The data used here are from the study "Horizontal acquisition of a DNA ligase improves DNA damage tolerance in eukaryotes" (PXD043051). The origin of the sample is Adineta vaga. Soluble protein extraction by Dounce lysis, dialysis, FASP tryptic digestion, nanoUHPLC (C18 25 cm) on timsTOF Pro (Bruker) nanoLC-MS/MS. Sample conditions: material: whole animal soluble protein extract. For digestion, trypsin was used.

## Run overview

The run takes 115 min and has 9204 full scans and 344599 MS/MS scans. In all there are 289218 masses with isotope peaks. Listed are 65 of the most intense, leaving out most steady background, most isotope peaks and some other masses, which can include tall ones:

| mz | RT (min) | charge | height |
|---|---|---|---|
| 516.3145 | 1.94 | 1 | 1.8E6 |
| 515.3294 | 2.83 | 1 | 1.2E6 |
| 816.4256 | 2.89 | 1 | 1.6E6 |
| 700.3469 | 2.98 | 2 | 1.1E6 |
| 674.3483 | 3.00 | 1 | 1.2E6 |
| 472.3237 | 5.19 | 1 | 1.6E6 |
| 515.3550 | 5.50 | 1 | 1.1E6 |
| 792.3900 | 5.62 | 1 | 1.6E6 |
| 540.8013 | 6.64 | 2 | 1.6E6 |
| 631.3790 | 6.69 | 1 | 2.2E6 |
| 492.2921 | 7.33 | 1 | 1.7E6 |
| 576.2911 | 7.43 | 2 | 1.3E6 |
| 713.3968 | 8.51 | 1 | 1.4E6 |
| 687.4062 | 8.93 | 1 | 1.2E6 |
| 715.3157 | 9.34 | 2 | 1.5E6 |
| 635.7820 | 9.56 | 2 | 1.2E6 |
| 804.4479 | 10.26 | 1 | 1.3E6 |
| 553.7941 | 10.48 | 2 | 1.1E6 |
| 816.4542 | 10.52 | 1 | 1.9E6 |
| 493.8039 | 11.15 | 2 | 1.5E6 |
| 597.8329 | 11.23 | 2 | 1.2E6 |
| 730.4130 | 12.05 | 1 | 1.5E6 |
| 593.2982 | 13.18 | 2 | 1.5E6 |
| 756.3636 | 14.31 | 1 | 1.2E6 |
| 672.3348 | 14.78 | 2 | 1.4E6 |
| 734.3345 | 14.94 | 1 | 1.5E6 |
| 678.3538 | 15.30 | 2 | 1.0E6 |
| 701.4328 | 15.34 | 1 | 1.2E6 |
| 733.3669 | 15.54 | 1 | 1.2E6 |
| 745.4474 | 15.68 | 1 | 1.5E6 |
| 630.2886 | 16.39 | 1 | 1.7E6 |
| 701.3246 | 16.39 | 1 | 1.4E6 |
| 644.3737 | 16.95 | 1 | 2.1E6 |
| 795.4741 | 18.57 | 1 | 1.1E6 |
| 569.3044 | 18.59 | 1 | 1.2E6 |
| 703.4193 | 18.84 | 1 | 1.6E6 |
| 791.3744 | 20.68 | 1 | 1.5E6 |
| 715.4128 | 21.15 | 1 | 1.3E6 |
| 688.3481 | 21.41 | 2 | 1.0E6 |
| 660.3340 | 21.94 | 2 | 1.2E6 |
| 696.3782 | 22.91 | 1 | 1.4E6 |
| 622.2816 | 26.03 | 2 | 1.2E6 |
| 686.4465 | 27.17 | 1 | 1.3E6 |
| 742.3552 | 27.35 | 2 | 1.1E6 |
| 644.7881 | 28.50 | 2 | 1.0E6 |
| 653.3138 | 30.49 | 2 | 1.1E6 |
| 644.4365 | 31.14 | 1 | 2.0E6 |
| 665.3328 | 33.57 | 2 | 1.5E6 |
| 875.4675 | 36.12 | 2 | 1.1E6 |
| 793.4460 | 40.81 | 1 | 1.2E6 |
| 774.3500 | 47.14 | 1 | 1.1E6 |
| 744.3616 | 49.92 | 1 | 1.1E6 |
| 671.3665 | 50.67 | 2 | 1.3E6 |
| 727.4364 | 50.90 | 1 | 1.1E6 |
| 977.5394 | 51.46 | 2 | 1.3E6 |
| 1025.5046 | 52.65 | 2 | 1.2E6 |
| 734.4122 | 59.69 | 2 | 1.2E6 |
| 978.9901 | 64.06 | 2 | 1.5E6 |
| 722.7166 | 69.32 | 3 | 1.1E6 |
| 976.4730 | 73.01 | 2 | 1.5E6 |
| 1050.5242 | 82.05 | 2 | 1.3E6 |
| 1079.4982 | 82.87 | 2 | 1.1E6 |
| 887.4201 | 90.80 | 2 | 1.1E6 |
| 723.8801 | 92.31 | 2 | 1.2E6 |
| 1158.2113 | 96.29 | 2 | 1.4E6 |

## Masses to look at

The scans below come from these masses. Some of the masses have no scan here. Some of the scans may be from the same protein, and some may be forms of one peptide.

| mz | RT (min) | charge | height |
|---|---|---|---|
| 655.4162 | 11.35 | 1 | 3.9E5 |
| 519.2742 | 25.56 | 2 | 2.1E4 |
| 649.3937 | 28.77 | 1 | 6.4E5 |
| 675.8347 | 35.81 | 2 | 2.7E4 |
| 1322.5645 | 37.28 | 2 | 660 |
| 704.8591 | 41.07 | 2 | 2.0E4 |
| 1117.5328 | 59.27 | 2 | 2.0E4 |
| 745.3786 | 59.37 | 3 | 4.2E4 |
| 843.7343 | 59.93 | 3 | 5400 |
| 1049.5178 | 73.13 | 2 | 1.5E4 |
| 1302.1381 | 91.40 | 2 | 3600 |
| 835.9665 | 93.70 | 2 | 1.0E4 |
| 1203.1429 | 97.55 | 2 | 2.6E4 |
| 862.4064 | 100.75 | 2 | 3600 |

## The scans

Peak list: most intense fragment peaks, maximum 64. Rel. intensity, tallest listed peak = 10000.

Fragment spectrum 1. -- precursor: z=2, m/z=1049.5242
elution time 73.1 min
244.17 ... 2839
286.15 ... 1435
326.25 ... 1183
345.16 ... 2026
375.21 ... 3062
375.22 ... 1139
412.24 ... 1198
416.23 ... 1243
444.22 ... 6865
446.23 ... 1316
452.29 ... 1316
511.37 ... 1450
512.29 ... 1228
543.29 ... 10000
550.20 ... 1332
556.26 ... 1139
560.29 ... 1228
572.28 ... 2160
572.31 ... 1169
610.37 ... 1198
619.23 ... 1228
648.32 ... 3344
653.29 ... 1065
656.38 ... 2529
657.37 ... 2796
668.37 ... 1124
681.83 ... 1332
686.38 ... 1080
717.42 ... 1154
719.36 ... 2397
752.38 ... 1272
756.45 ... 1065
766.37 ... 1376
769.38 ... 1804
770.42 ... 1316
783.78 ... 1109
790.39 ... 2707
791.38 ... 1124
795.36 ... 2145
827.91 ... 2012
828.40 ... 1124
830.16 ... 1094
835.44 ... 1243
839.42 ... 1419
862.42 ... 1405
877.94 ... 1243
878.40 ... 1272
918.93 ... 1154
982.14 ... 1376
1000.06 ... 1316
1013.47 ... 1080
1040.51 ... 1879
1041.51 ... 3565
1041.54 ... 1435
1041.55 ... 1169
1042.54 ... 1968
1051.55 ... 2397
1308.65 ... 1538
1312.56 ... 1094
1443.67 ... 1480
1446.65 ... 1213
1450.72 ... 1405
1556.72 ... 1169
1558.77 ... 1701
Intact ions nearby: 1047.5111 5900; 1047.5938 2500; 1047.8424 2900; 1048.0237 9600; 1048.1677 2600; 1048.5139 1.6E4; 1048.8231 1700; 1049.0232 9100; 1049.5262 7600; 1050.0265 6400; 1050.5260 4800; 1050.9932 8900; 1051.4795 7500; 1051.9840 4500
Call: GTWVVLQNC[Carbamidomethyl]HLAASWMPK (0.99)
Annotation: 543.29 b5; 444.22 b4; 648.32 y5; 375.21 y3; 244.17 y2; 790.39 y7; 656.38 b6; 719.36 y6; 345.16 b3; 827.91 y14++; 1040.51 parent-H2O++; 769.38 b14++; 1308.65 b11; 862.42 b15++; 1450.72 b13; 681.83 b12-NH3++; 918.93 b16-H2O++

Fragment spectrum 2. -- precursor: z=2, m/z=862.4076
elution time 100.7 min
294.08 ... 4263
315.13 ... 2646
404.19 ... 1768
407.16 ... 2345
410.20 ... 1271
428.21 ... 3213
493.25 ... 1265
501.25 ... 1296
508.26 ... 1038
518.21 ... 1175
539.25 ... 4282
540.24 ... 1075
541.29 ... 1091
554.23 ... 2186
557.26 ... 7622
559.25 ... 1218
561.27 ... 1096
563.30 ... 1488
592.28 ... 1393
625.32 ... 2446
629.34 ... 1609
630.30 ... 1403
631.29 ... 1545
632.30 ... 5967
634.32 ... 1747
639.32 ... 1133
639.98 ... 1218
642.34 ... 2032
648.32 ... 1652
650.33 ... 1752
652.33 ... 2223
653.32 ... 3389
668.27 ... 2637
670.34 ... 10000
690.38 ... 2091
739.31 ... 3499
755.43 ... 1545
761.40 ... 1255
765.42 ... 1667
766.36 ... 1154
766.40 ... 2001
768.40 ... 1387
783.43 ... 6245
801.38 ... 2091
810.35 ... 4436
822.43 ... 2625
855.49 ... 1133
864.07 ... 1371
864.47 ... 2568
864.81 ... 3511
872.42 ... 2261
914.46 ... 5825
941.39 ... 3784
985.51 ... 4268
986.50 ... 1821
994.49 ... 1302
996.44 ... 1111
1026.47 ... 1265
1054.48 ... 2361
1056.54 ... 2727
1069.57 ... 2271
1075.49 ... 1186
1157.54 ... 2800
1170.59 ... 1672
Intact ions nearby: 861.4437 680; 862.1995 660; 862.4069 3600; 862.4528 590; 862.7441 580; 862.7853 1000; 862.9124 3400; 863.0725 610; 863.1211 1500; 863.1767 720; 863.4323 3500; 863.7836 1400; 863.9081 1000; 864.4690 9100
Call: ENALEILMAANFLDC[Carbamidomethyl] (0.99)
Annotation: 670.34 b6; 557.26 b5; 783.43 b7; 914.46 b8; 810.35 y7; 539.25 b5-H2O; 985.51 b9; 294.08 y2; 941.39 y8; 739.31 y6; 653.32 b6-NH3; 428.21 b4; 1056.54 b10; 315.13 b3; 668.27 y5; 1054.48 y9; 407.16 y3; 652.33 b6-H2O; 554.23 y4; 642.34 a6; 766.40 b7-NH3; 404.19 internal AANF; 1170.59 b11; 765.42 b7-H2O; 755.43 a7; 410.20 b4-H2O

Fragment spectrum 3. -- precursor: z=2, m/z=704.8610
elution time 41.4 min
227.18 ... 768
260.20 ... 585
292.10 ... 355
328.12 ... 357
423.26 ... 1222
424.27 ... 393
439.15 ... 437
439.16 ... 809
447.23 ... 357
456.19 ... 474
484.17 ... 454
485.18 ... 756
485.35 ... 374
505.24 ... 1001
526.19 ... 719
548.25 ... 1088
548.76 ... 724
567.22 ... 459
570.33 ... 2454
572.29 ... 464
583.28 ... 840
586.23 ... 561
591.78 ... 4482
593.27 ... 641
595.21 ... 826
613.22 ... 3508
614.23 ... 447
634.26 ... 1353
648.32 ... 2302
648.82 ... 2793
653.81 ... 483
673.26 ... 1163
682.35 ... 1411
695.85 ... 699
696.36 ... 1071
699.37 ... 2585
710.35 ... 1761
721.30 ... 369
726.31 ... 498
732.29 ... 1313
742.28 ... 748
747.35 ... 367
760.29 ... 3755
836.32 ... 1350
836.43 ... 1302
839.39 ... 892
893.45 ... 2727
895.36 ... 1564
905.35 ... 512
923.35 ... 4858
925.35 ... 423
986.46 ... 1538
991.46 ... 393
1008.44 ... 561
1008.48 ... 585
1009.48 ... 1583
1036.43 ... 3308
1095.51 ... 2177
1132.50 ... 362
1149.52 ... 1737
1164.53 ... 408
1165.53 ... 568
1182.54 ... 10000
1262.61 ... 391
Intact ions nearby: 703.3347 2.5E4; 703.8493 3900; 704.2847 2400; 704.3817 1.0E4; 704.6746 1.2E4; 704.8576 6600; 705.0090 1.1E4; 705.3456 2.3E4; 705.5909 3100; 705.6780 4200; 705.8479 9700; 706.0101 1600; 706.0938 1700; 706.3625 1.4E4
Call: LISSDGHEFYIK (0.99)
Annotation: 1182.54 y10; 591.78 y10++; 648.82 y11++ M+1; 893.45 y7; 699.37 y5; 570.33 y4; 648.32 y11++; 1095.51 y9; 710.35 b7; 1149.52 b10; 986.46 b9; 682.35 y5-NH3; 836.43 y6; 423.26 y3; 548.25 y9++; 696.36 parent-H2O++ M+1; 839.39 b8; 227.18 b2; 695.85 parent-H2O++; 260.20 y2; 1008.48 y8; 1165.53 y10-H2O M+1; 1164.53 y10-H2O; 991.46 y8-NH3; 1262.61 b11; 447.23 y7++

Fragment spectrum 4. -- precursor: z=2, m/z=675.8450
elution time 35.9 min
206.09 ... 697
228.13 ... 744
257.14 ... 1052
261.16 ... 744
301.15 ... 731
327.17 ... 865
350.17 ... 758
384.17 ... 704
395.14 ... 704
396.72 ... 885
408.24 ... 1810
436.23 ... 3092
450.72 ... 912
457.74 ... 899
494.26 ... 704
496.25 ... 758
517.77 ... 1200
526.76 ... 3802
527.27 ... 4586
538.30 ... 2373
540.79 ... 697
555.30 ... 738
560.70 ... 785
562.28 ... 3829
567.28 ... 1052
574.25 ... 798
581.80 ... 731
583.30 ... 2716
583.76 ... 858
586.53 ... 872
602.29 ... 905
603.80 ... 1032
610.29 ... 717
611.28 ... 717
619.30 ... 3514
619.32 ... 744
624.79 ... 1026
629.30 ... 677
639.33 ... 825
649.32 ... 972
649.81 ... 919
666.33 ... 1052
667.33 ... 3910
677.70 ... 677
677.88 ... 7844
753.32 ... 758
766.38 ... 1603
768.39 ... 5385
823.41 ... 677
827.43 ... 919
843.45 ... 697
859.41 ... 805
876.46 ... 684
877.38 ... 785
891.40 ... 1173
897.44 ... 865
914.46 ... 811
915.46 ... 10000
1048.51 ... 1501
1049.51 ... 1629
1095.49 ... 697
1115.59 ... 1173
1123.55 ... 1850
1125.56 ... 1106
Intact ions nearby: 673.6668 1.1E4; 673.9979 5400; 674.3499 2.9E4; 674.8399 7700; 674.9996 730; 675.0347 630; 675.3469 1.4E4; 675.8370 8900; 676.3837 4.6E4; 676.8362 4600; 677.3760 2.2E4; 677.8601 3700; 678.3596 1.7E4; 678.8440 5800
Call: LNAHFTESIYR (0.99)
Annotation: 915.46 y7; 768.39 y6; 562.28 y9++; 526.76 y8++; 619.30 y10++; 436.23 b4; 583.30 b5; 538.30 y4; 1123.55 y9; 408.24 a4; 450.72 b8++; 897.44 y7-H2O; 228.13 b2; 555.30 a5; 610.29 y10-H2O++

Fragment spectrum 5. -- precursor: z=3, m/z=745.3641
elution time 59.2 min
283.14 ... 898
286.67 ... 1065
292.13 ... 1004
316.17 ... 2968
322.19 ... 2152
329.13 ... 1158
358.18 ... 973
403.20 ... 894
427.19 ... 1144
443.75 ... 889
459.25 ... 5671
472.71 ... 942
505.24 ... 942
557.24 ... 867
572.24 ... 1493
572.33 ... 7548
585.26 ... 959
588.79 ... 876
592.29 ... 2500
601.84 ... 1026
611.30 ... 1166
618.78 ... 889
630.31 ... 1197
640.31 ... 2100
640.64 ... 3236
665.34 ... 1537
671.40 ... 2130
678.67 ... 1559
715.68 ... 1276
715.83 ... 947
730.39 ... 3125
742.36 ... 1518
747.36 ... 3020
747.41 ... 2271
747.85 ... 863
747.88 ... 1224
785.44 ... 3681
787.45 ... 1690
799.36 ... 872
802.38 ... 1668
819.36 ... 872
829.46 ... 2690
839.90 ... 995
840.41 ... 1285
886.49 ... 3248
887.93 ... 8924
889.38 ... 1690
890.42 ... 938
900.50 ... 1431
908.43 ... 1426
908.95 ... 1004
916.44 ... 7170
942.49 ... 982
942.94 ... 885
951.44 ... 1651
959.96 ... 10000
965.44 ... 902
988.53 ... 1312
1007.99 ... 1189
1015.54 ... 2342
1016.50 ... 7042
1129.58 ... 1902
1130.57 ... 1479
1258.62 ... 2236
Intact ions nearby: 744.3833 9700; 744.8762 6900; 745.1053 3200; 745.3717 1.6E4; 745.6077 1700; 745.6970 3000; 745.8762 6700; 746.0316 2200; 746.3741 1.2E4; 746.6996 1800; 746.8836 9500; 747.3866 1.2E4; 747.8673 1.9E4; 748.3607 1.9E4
Call: AMLSGPGQYAENETNVIHFR (0.99)
Annotation: 959.96 y17++; 887.93 y15++; 572.33 y4; 916.44 y16++; 1016.50 y18++; 459.25 y3; 785.44 y6; 886.49 y7; 640.64 y17+++ M+1; 316.17 b3; 1015.54 y8; 1258.62 y10; 322.19 y2; 671.40 y5; 640.31 y17+++; 1129.58 y9; 802.38 y13-NH3++; 951.44 y17-NH3++; 665.34 y11++; 742.36 b8; 1007.99 y18-NH3++; 286.67 y4++; 283.14 internal PGQ; 403.20 b4; 443.75 y7++

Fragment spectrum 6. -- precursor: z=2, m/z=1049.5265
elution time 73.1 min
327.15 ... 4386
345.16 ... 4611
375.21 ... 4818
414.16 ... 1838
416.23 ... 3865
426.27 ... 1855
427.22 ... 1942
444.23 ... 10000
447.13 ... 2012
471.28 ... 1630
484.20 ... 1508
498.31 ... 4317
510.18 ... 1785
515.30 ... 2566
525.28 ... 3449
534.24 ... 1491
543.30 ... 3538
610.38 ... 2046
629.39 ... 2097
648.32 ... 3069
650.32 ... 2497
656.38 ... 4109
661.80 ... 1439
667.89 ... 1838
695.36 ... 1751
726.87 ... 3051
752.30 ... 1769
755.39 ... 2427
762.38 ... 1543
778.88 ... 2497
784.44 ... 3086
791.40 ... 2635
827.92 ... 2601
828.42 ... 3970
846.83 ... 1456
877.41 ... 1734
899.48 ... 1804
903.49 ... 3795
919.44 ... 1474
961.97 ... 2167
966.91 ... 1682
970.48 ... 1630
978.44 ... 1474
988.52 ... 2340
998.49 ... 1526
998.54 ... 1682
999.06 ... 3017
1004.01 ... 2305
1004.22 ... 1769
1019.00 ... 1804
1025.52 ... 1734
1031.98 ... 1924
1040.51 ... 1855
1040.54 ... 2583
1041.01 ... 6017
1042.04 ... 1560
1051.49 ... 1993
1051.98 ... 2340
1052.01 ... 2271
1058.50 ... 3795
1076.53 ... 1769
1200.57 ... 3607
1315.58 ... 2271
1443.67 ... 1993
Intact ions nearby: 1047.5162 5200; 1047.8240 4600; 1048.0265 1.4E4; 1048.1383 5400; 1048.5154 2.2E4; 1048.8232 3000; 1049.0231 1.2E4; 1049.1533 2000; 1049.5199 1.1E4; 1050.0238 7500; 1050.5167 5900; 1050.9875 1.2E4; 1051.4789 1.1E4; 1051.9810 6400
The same precursor as scan 1 and at about the same time. Recurring here: that scan's b3, b4, b5, b6, y3, y5 and y14++.
Call: GTWVVLQNC[Carbamidomethyl]HLAASWMPK (0.99)
Annotation: 444.23 b4; 1041.01 parent-NH3++; 375.21 y3; 345.16 b3; 327.15 b3-H2O; 656.38 b6; 828.42 y14++ M+1; 416.23 a4; 903.49 y8; 1058.50 b9; 1200.57 y10; 543.30 b5; 525.28 b5-H2O; 784.44 b7; 648.32 y5; 827.92 y14++; 1040.54 y9; 515.30 a5; 961.97 y16-NH3++; 1040.51 parent-H2O++; 970.48 y16++; 919.44 b16-NH3++

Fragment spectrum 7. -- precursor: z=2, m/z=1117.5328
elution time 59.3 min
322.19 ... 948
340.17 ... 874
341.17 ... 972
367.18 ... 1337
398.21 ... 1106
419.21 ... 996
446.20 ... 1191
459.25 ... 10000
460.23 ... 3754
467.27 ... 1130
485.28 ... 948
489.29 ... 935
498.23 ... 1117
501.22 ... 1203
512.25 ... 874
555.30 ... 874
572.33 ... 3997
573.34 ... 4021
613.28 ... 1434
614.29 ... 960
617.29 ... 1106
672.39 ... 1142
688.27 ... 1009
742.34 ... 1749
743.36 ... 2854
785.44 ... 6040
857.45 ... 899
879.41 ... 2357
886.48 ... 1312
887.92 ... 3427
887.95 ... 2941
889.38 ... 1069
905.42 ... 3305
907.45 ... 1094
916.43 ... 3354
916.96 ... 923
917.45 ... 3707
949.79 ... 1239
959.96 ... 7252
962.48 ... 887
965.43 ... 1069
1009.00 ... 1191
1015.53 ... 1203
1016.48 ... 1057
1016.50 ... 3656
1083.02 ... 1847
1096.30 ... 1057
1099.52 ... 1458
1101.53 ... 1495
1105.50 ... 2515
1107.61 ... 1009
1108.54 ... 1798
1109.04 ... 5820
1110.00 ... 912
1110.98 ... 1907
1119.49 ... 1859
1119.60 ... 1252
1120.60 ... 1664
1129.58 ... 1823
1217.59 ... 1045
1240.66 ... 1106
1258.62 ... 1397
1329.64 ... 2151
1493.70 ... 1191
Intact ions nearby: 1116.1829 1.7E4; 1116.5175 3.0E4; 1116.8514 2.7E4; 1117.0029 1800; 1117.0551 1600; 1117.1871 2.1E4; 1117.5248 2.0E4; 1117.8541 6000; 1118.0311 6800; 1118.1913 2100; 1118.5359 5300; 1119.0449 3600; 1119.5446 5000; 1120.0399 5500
Same neutral mass as scan 5, in a different charge state and at about the same time. Shared peaks include that scan's y7, y8, y9, y10, y15++, y16++, y17++ and y18++.
Call: AMLSGPGQYAENETNVIHFR (0.99)
Annotation: 459.25 y3; 959.96 y17++; 785.44 y6; 1109.04 parent-NH3++; 572.33 y4; 1016.50 y18++; 887.92 y15++; 916.43 y16++; 905.42 b9; 1105.50 b11; 879.41 y15-NH3++; 1329.64 y11; 1129.58 y9; 1108.54 parent-H2O++; 1258.62 y10; 886.48 y7; 1015.53 y8; 446.20 internal PGQY; 907.45 y16-H2O++; 614.29 b7; 322.19 y2; 555.30 y4-NH3

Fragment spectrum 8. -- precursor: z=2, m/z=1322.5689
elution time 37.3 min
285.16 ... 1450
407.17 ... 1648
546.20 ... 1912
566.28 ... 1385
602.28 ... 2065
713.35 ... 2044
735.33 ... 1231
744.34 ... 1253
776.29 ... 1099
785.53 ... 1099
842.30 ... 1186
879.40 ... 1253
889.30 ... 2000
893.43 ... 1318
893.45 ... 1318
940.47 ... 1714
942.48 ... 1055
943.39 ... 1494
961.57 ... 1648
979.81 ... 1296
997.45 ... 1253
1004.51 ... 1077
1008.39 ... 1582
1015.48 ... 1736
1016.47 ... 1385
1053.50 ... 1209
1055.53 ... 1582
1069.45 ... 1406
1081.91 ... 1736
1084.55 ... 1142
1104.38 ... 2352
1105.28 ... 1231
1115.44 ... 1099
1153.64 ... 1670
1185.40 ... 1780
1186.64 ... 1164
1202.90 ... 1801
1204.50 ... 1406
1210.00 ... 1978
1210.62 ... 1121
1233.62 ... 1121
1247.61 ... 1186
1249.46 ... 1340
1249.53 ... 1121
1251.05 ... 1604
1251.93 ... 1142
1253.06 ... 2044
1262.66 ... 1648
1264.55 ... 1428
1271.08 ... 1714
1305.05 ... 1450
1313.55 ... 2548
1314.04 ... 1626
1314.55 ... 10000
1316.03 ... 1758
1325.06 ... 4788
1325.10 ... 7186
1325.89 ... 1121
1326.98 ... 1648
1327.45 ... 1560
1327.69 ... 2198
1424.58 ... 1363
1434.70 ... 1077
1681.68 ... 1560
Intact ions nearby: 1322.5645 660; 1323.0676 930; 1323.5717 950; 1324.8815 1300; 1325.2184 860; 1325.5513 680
Call: no reliable match

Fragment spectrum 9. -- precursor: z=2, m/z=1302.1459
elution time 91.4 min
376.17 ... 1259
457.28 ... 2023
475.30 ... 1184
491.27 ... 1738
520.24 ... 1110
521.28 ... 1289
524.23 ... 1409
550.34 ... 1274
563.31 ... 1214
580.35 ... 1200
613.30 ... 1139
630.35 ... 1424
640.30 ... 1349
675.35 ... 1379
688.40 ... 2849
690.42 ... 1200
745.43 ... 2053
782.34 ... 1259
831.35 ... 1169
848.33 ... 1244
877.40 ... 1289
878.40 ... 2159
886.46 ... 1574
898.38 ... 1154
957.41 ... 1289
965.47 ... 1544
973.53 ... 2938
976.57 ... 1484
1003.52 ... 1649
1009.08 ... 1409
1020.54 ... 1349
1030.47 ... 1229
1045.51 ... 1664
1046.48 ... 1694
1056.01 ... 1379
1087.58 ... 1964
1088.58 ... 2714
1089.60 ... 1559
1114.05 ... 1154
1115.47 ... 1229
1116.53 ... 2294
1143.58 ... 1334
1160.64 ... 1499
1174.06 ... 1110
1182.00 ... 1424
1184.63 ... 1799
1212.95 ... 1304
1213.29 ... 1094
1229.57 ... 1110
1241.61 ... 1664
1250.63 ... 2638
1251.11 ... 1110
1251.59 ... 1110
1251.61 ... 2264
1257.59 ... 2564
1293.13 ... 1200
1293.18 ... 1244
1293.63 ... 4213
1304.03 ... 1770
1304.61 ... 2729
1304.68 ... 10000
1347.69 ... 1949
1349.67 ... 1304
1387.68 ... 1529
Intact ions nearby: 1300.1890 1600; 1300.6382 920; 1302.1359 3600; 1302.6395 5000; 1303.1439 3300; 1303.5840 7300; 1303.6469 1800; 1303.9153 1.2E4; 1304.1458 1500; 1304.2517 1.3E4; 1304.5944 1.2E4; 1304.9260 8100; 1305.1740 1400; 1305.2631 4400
Call: FLLTGGVGLDNPYPNPASDWLNDK (0.90)
Annotation: 1293.63 parent-NH3++; 973.53 b10; 688.40 b7; 745.43 b8; 457.28 b4-H2O; 1087.58 b11; 1347.69 b13; 1184.63 b12; 1045.51 y9; 675.35 y5; 1056.01 y20-H2O++; 877.40 y7; 1293.13 parent-H2O++

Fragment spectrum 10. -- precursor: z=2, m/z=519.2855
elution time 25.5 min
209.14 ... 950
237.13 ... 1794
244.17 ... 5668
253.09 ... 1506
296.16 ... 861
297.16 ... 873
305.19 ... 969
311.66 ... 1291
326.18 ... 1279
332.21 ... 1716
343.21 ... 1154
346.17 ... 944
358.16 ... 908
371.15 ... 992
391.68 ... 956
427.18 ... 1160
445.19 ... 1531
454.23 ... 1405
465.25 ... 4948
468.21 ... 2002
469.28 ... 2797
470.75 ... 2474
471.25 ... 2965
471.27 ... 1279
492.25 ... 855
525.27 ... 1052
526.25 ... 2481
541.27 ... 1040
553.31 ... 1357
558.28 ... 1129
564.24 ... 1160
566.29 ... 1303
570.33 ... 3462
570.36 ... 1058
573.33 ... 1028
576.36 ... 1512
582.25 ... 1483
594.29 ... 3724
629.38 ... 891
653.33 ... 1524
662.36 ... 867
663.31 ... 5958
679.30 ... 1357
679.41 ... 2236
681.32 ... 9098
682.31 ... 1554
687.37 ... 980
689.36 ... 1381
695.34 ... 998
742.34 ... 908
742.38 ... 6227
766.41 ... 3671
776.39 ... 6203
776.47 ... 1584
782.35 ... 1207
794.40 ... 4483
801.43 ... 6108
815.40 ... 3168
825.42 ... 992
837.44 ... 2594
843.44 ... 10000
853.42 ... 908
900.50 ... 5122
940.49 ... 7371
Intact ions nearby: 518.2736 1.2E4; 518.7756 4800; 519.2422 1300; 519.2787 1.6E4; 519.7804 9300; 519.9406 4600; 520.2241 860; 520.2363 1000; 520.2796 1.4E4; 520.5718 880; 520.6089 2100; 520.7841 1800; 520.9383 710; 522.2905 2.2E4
Call: HVLDESLPK (0.99)
Annotation: 681.32 b6; 776.39 b7-H2O; 801.43 y7; 663.31 b6-H2O; 244.17 y2; 900.50 y8; 465.25 b4; 794.40 b7; 594.29 b5; 766.41 a7; 237.13 b2; 332.21 b3-H2O; 653.33 a6; 566.29 a5; 573.33 y5; 209.14 a2; 358.16 internal LDE

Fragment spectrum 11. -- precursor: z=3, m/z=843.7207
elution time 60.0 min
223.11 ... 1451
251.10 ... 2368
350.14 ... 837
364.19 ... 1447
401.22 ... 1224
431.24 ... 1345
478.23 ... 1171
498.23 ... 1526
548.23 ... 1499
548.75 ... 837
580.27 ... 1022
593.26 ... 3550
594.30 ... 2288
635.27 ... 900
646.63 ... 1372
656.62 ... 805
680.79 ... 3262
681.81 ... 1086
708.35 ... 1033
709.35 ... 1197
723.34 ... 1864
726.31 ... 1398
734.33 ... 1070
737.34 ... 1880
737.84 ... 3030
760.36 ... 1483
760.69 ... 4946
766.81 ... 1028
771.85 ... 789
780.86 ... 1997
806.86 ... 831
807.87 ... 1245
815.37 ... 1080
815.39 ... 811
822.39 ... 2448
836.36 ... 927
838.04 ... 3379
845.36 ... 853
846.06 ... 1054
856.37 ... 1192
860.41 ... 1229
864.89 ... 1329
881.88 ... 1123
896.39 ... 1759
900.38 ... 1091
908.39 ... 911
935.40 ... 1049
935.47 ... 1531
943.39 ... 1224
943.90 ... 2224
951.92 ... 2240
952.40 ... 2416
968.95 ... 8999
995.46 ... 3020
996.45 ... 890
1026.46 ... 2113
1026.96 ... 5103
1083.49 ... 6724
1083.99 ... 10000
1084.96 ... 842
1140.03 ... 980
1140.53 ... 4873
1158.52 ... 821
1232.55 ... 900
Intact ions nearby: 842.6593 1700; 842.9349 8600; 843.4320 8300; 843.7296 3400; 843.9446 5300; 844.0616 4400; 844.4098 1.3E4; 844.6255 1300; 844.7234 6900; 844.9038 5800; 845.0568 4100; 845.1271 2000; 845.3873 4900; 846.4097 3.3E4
Call: SYLNDPINDATFFNGC[Carbamidomethyl]NK[Carbamidomethyl]PER (0.30); SYLNDPIND[Carbamidomethyl]ATFFNGC[Carbamidomethyl]NKPER (0.05); none of these (0.65)
The site of the modification is ambiguous.
Annotation (best match): 1083.99 y18++ M+1; 968.95 y16++; 1083.49 y18++; 1026.96 y17++ M+1; 593.26 b5; 838.04 parent-NH3+++; 251.10 b2; 1026.46 y17++; 760.36 y19+++; 223.11 a2; 364.19 b3; 860.41 y6; 401.22 y3; 478.23 b4; 900.38 y7-NH3; 1140.03 y19++; 806.86 y13++

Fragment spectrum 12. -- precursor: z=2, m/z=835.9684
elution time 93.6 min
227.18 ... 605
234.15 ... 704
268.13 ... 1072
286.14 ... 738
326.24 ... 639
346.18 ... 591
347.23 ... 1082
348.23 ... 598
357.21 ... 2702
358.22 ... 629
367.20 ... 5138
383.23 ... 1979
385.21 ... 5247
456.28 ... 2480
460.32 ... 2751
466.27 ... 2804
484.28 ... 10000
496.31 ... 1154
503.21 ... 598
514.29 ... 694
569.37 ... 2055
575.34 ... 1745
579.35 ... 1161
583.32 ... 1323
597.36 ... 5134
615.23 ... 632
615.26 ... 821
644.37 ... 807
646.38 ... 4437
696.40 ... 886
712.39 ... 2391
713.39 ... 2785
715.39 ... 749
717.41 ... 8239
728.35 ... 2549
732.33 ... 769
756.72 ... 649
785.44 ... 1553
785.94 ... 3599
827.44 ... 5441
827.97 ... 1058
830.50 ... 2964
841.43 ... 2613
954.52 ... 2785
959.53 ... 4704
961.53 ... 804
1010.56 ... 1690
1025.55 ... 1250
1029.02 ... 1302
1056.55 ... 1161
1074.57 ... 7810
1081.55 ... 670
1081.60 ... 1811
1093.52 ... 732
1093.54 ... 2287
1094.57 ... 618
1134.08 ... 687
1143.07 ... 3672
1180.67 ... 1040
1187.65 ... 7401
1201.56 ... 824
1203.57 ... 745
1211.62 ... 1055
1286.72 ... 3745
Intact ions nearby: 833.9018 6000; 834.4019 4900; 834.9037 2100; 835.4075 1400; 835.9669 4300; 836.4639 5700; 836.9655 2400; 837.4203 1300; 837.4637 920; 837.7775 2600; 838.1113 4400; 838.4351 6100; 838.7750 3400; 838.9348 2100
Call: TPSVVIDELAADILSK (0.99)
Annotation: 484.28 b5; 717.41 y7; 1074.57 y10; 1187.65 y11; 827.44 parent-NH3++; 385.21 b4; 367.20 b4-H2O; 597.36 b6; 959.53 y9; 646.38 y6; 1286.72 y12; 830.50 y8; 466.27 b5-H2O; 954.52 b9; 460.32 y4; 357.21 a4; 841.43 b8; 456.28 a5; 712.39 b7; 569.37 a6; 383.23 internal PSVV; 575.34 y5; 785.44 y15++; 1025.55 b10; 579.35 b6-H2O; 1056.55 y10-H2O; 496.31 internal PSVVI; 347.23 y3; 268.13 b3-H2O; 1211.62 b12; 286.14 b3; 234.15 y2; 227.18 internal IL

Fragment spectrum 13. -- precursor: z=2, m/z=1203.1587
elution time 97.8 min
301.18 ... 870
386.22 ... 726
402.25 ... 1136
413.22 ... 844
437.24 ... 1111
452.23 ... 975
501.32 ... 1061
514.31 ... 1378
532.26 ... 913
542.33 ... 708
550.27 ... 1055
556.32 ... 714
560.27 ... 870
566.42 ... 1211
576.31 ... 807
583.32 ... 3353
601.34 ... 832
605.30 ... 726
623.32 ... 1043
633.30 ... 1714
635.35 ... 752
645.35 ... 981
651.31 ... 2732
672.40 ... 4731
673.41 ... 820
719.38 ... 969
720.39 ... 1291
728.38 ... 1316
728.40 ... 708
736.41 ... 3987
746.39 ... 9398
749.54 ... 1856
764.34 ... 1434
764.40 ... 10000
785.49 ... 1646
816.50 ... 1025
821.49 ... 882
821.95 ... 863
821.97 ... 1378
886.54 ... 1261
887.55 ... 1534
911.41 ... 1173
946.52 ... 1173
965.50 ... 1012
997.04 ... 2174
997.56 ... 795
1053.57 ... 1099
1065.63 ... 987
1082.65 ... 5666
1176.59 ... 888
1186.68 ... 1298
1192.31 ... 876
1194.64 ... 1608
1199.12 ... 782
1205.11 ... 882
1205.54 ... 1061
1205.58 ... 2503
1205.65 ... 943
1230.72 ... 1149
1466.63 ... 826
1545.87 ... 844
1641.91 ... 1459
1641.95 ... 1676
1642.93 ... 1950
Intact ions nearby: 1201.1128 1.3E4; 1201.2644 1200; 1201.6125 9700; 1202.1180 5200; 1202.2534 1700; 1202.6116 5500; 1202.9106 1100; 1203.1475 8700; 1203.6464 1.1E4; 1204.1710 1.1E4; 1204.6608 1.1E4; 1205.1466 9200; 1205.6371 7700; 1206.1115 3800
Call: LWLTSYPSDLFPVTILQNGIK (0.99)
Annotation: 764.40 b6; 746.39 b6-H2O; 1082.65 y10; 672.40 y6; 736.41 a6; 583.32 b5-H2O; 997.04 y18++; 785.49 y7; 1194.64 parent-NH3++; 1641.91 y15; 514.31 b4; 886.54 y8; 946.52 y17++; 1053.57 y19++; 1065.63 y10-NH3; 1176.59 b10; 560.27 internal PSDLF; 601.34 b5

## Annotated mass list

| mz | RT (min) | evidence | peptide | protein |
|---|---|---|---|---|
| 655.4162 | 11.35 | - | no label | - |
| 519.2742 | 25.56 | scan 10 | HVLDESLPK | Dynein axonemal heavy chain 7 (A0A815INF9) |
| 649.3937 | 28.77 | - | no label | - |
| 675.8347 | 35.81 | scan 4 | LNAHFTESIYR | Dynein axonemal heavy chain 7 (A0A815INF9) |
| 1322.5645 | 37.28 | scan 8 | no label | - |
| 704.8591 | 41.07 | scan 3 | LISSDGHEFYIK | Elongin-C (A0A818HCM1) |
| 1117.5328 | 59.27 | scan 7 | AMLSGPGQYAENETNVIHFR | Elongin-C (A0A818HCM1) |
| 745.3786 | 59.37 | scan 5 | AMLSGPGQYAENETNVIHFR | Elongin-C (A0A818HCM1) |
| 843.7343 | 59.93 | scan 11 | SYLNDPINDATFFNGC[Carbamidomethyl]NK[Carbamidomethyl]PER (only a guess) | Dynein axonemal heavy chain 7 (A0A815INF9), if the peptide is right |
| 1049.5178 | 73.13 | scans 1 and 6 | GTWVVLQNC[Carbamidomethyl]HLAASWMPK | Dynein axonemal heavy chain 7 (A0A815INF9) |
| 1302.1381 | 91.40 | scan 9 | FLLTGGVGLDNPYPNPASDWLNDK | Dynein axonemal heavy chain 7 (A0A815INF9) |
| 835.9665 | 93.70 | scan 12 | TPSVVIDELAADILSK | Dynein axonemal heavy chain 7 (A0A815INF9) |
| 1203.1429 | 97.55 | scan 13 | LWLTSYPSDLFPVTILQNGIK | Dynein axonemal heavy chain 7 (A0A815INF9) |
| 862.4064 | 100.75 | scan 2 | ENALEILMAANFLDC[Carbamidomethyl] | Elongin-C (A0A818HCM1) |

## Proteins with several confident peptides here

- Scans 1, 4, 6, 9, 10, 12 and 13: 6 peptides of Dynein axonemal heavy chain 7 (XAT740_LOCUS32344, A0A815INF9, Adineta ricciae). These scans cover residues 3171-3181, 3217-3240, 3395-3412, 3432-3452, 3775-3790 and 3972-3980 of its 4056 residues. Scan 11 may belong here too.
- Scans 2, 3, 5 and 7: 3 peptides of Elongin-C (BJG266_LOCUS5903, A0A818HCM1, Adineta steineri). These scans cover residues 19-30, 42-61 and 96-110 of its 110 residues.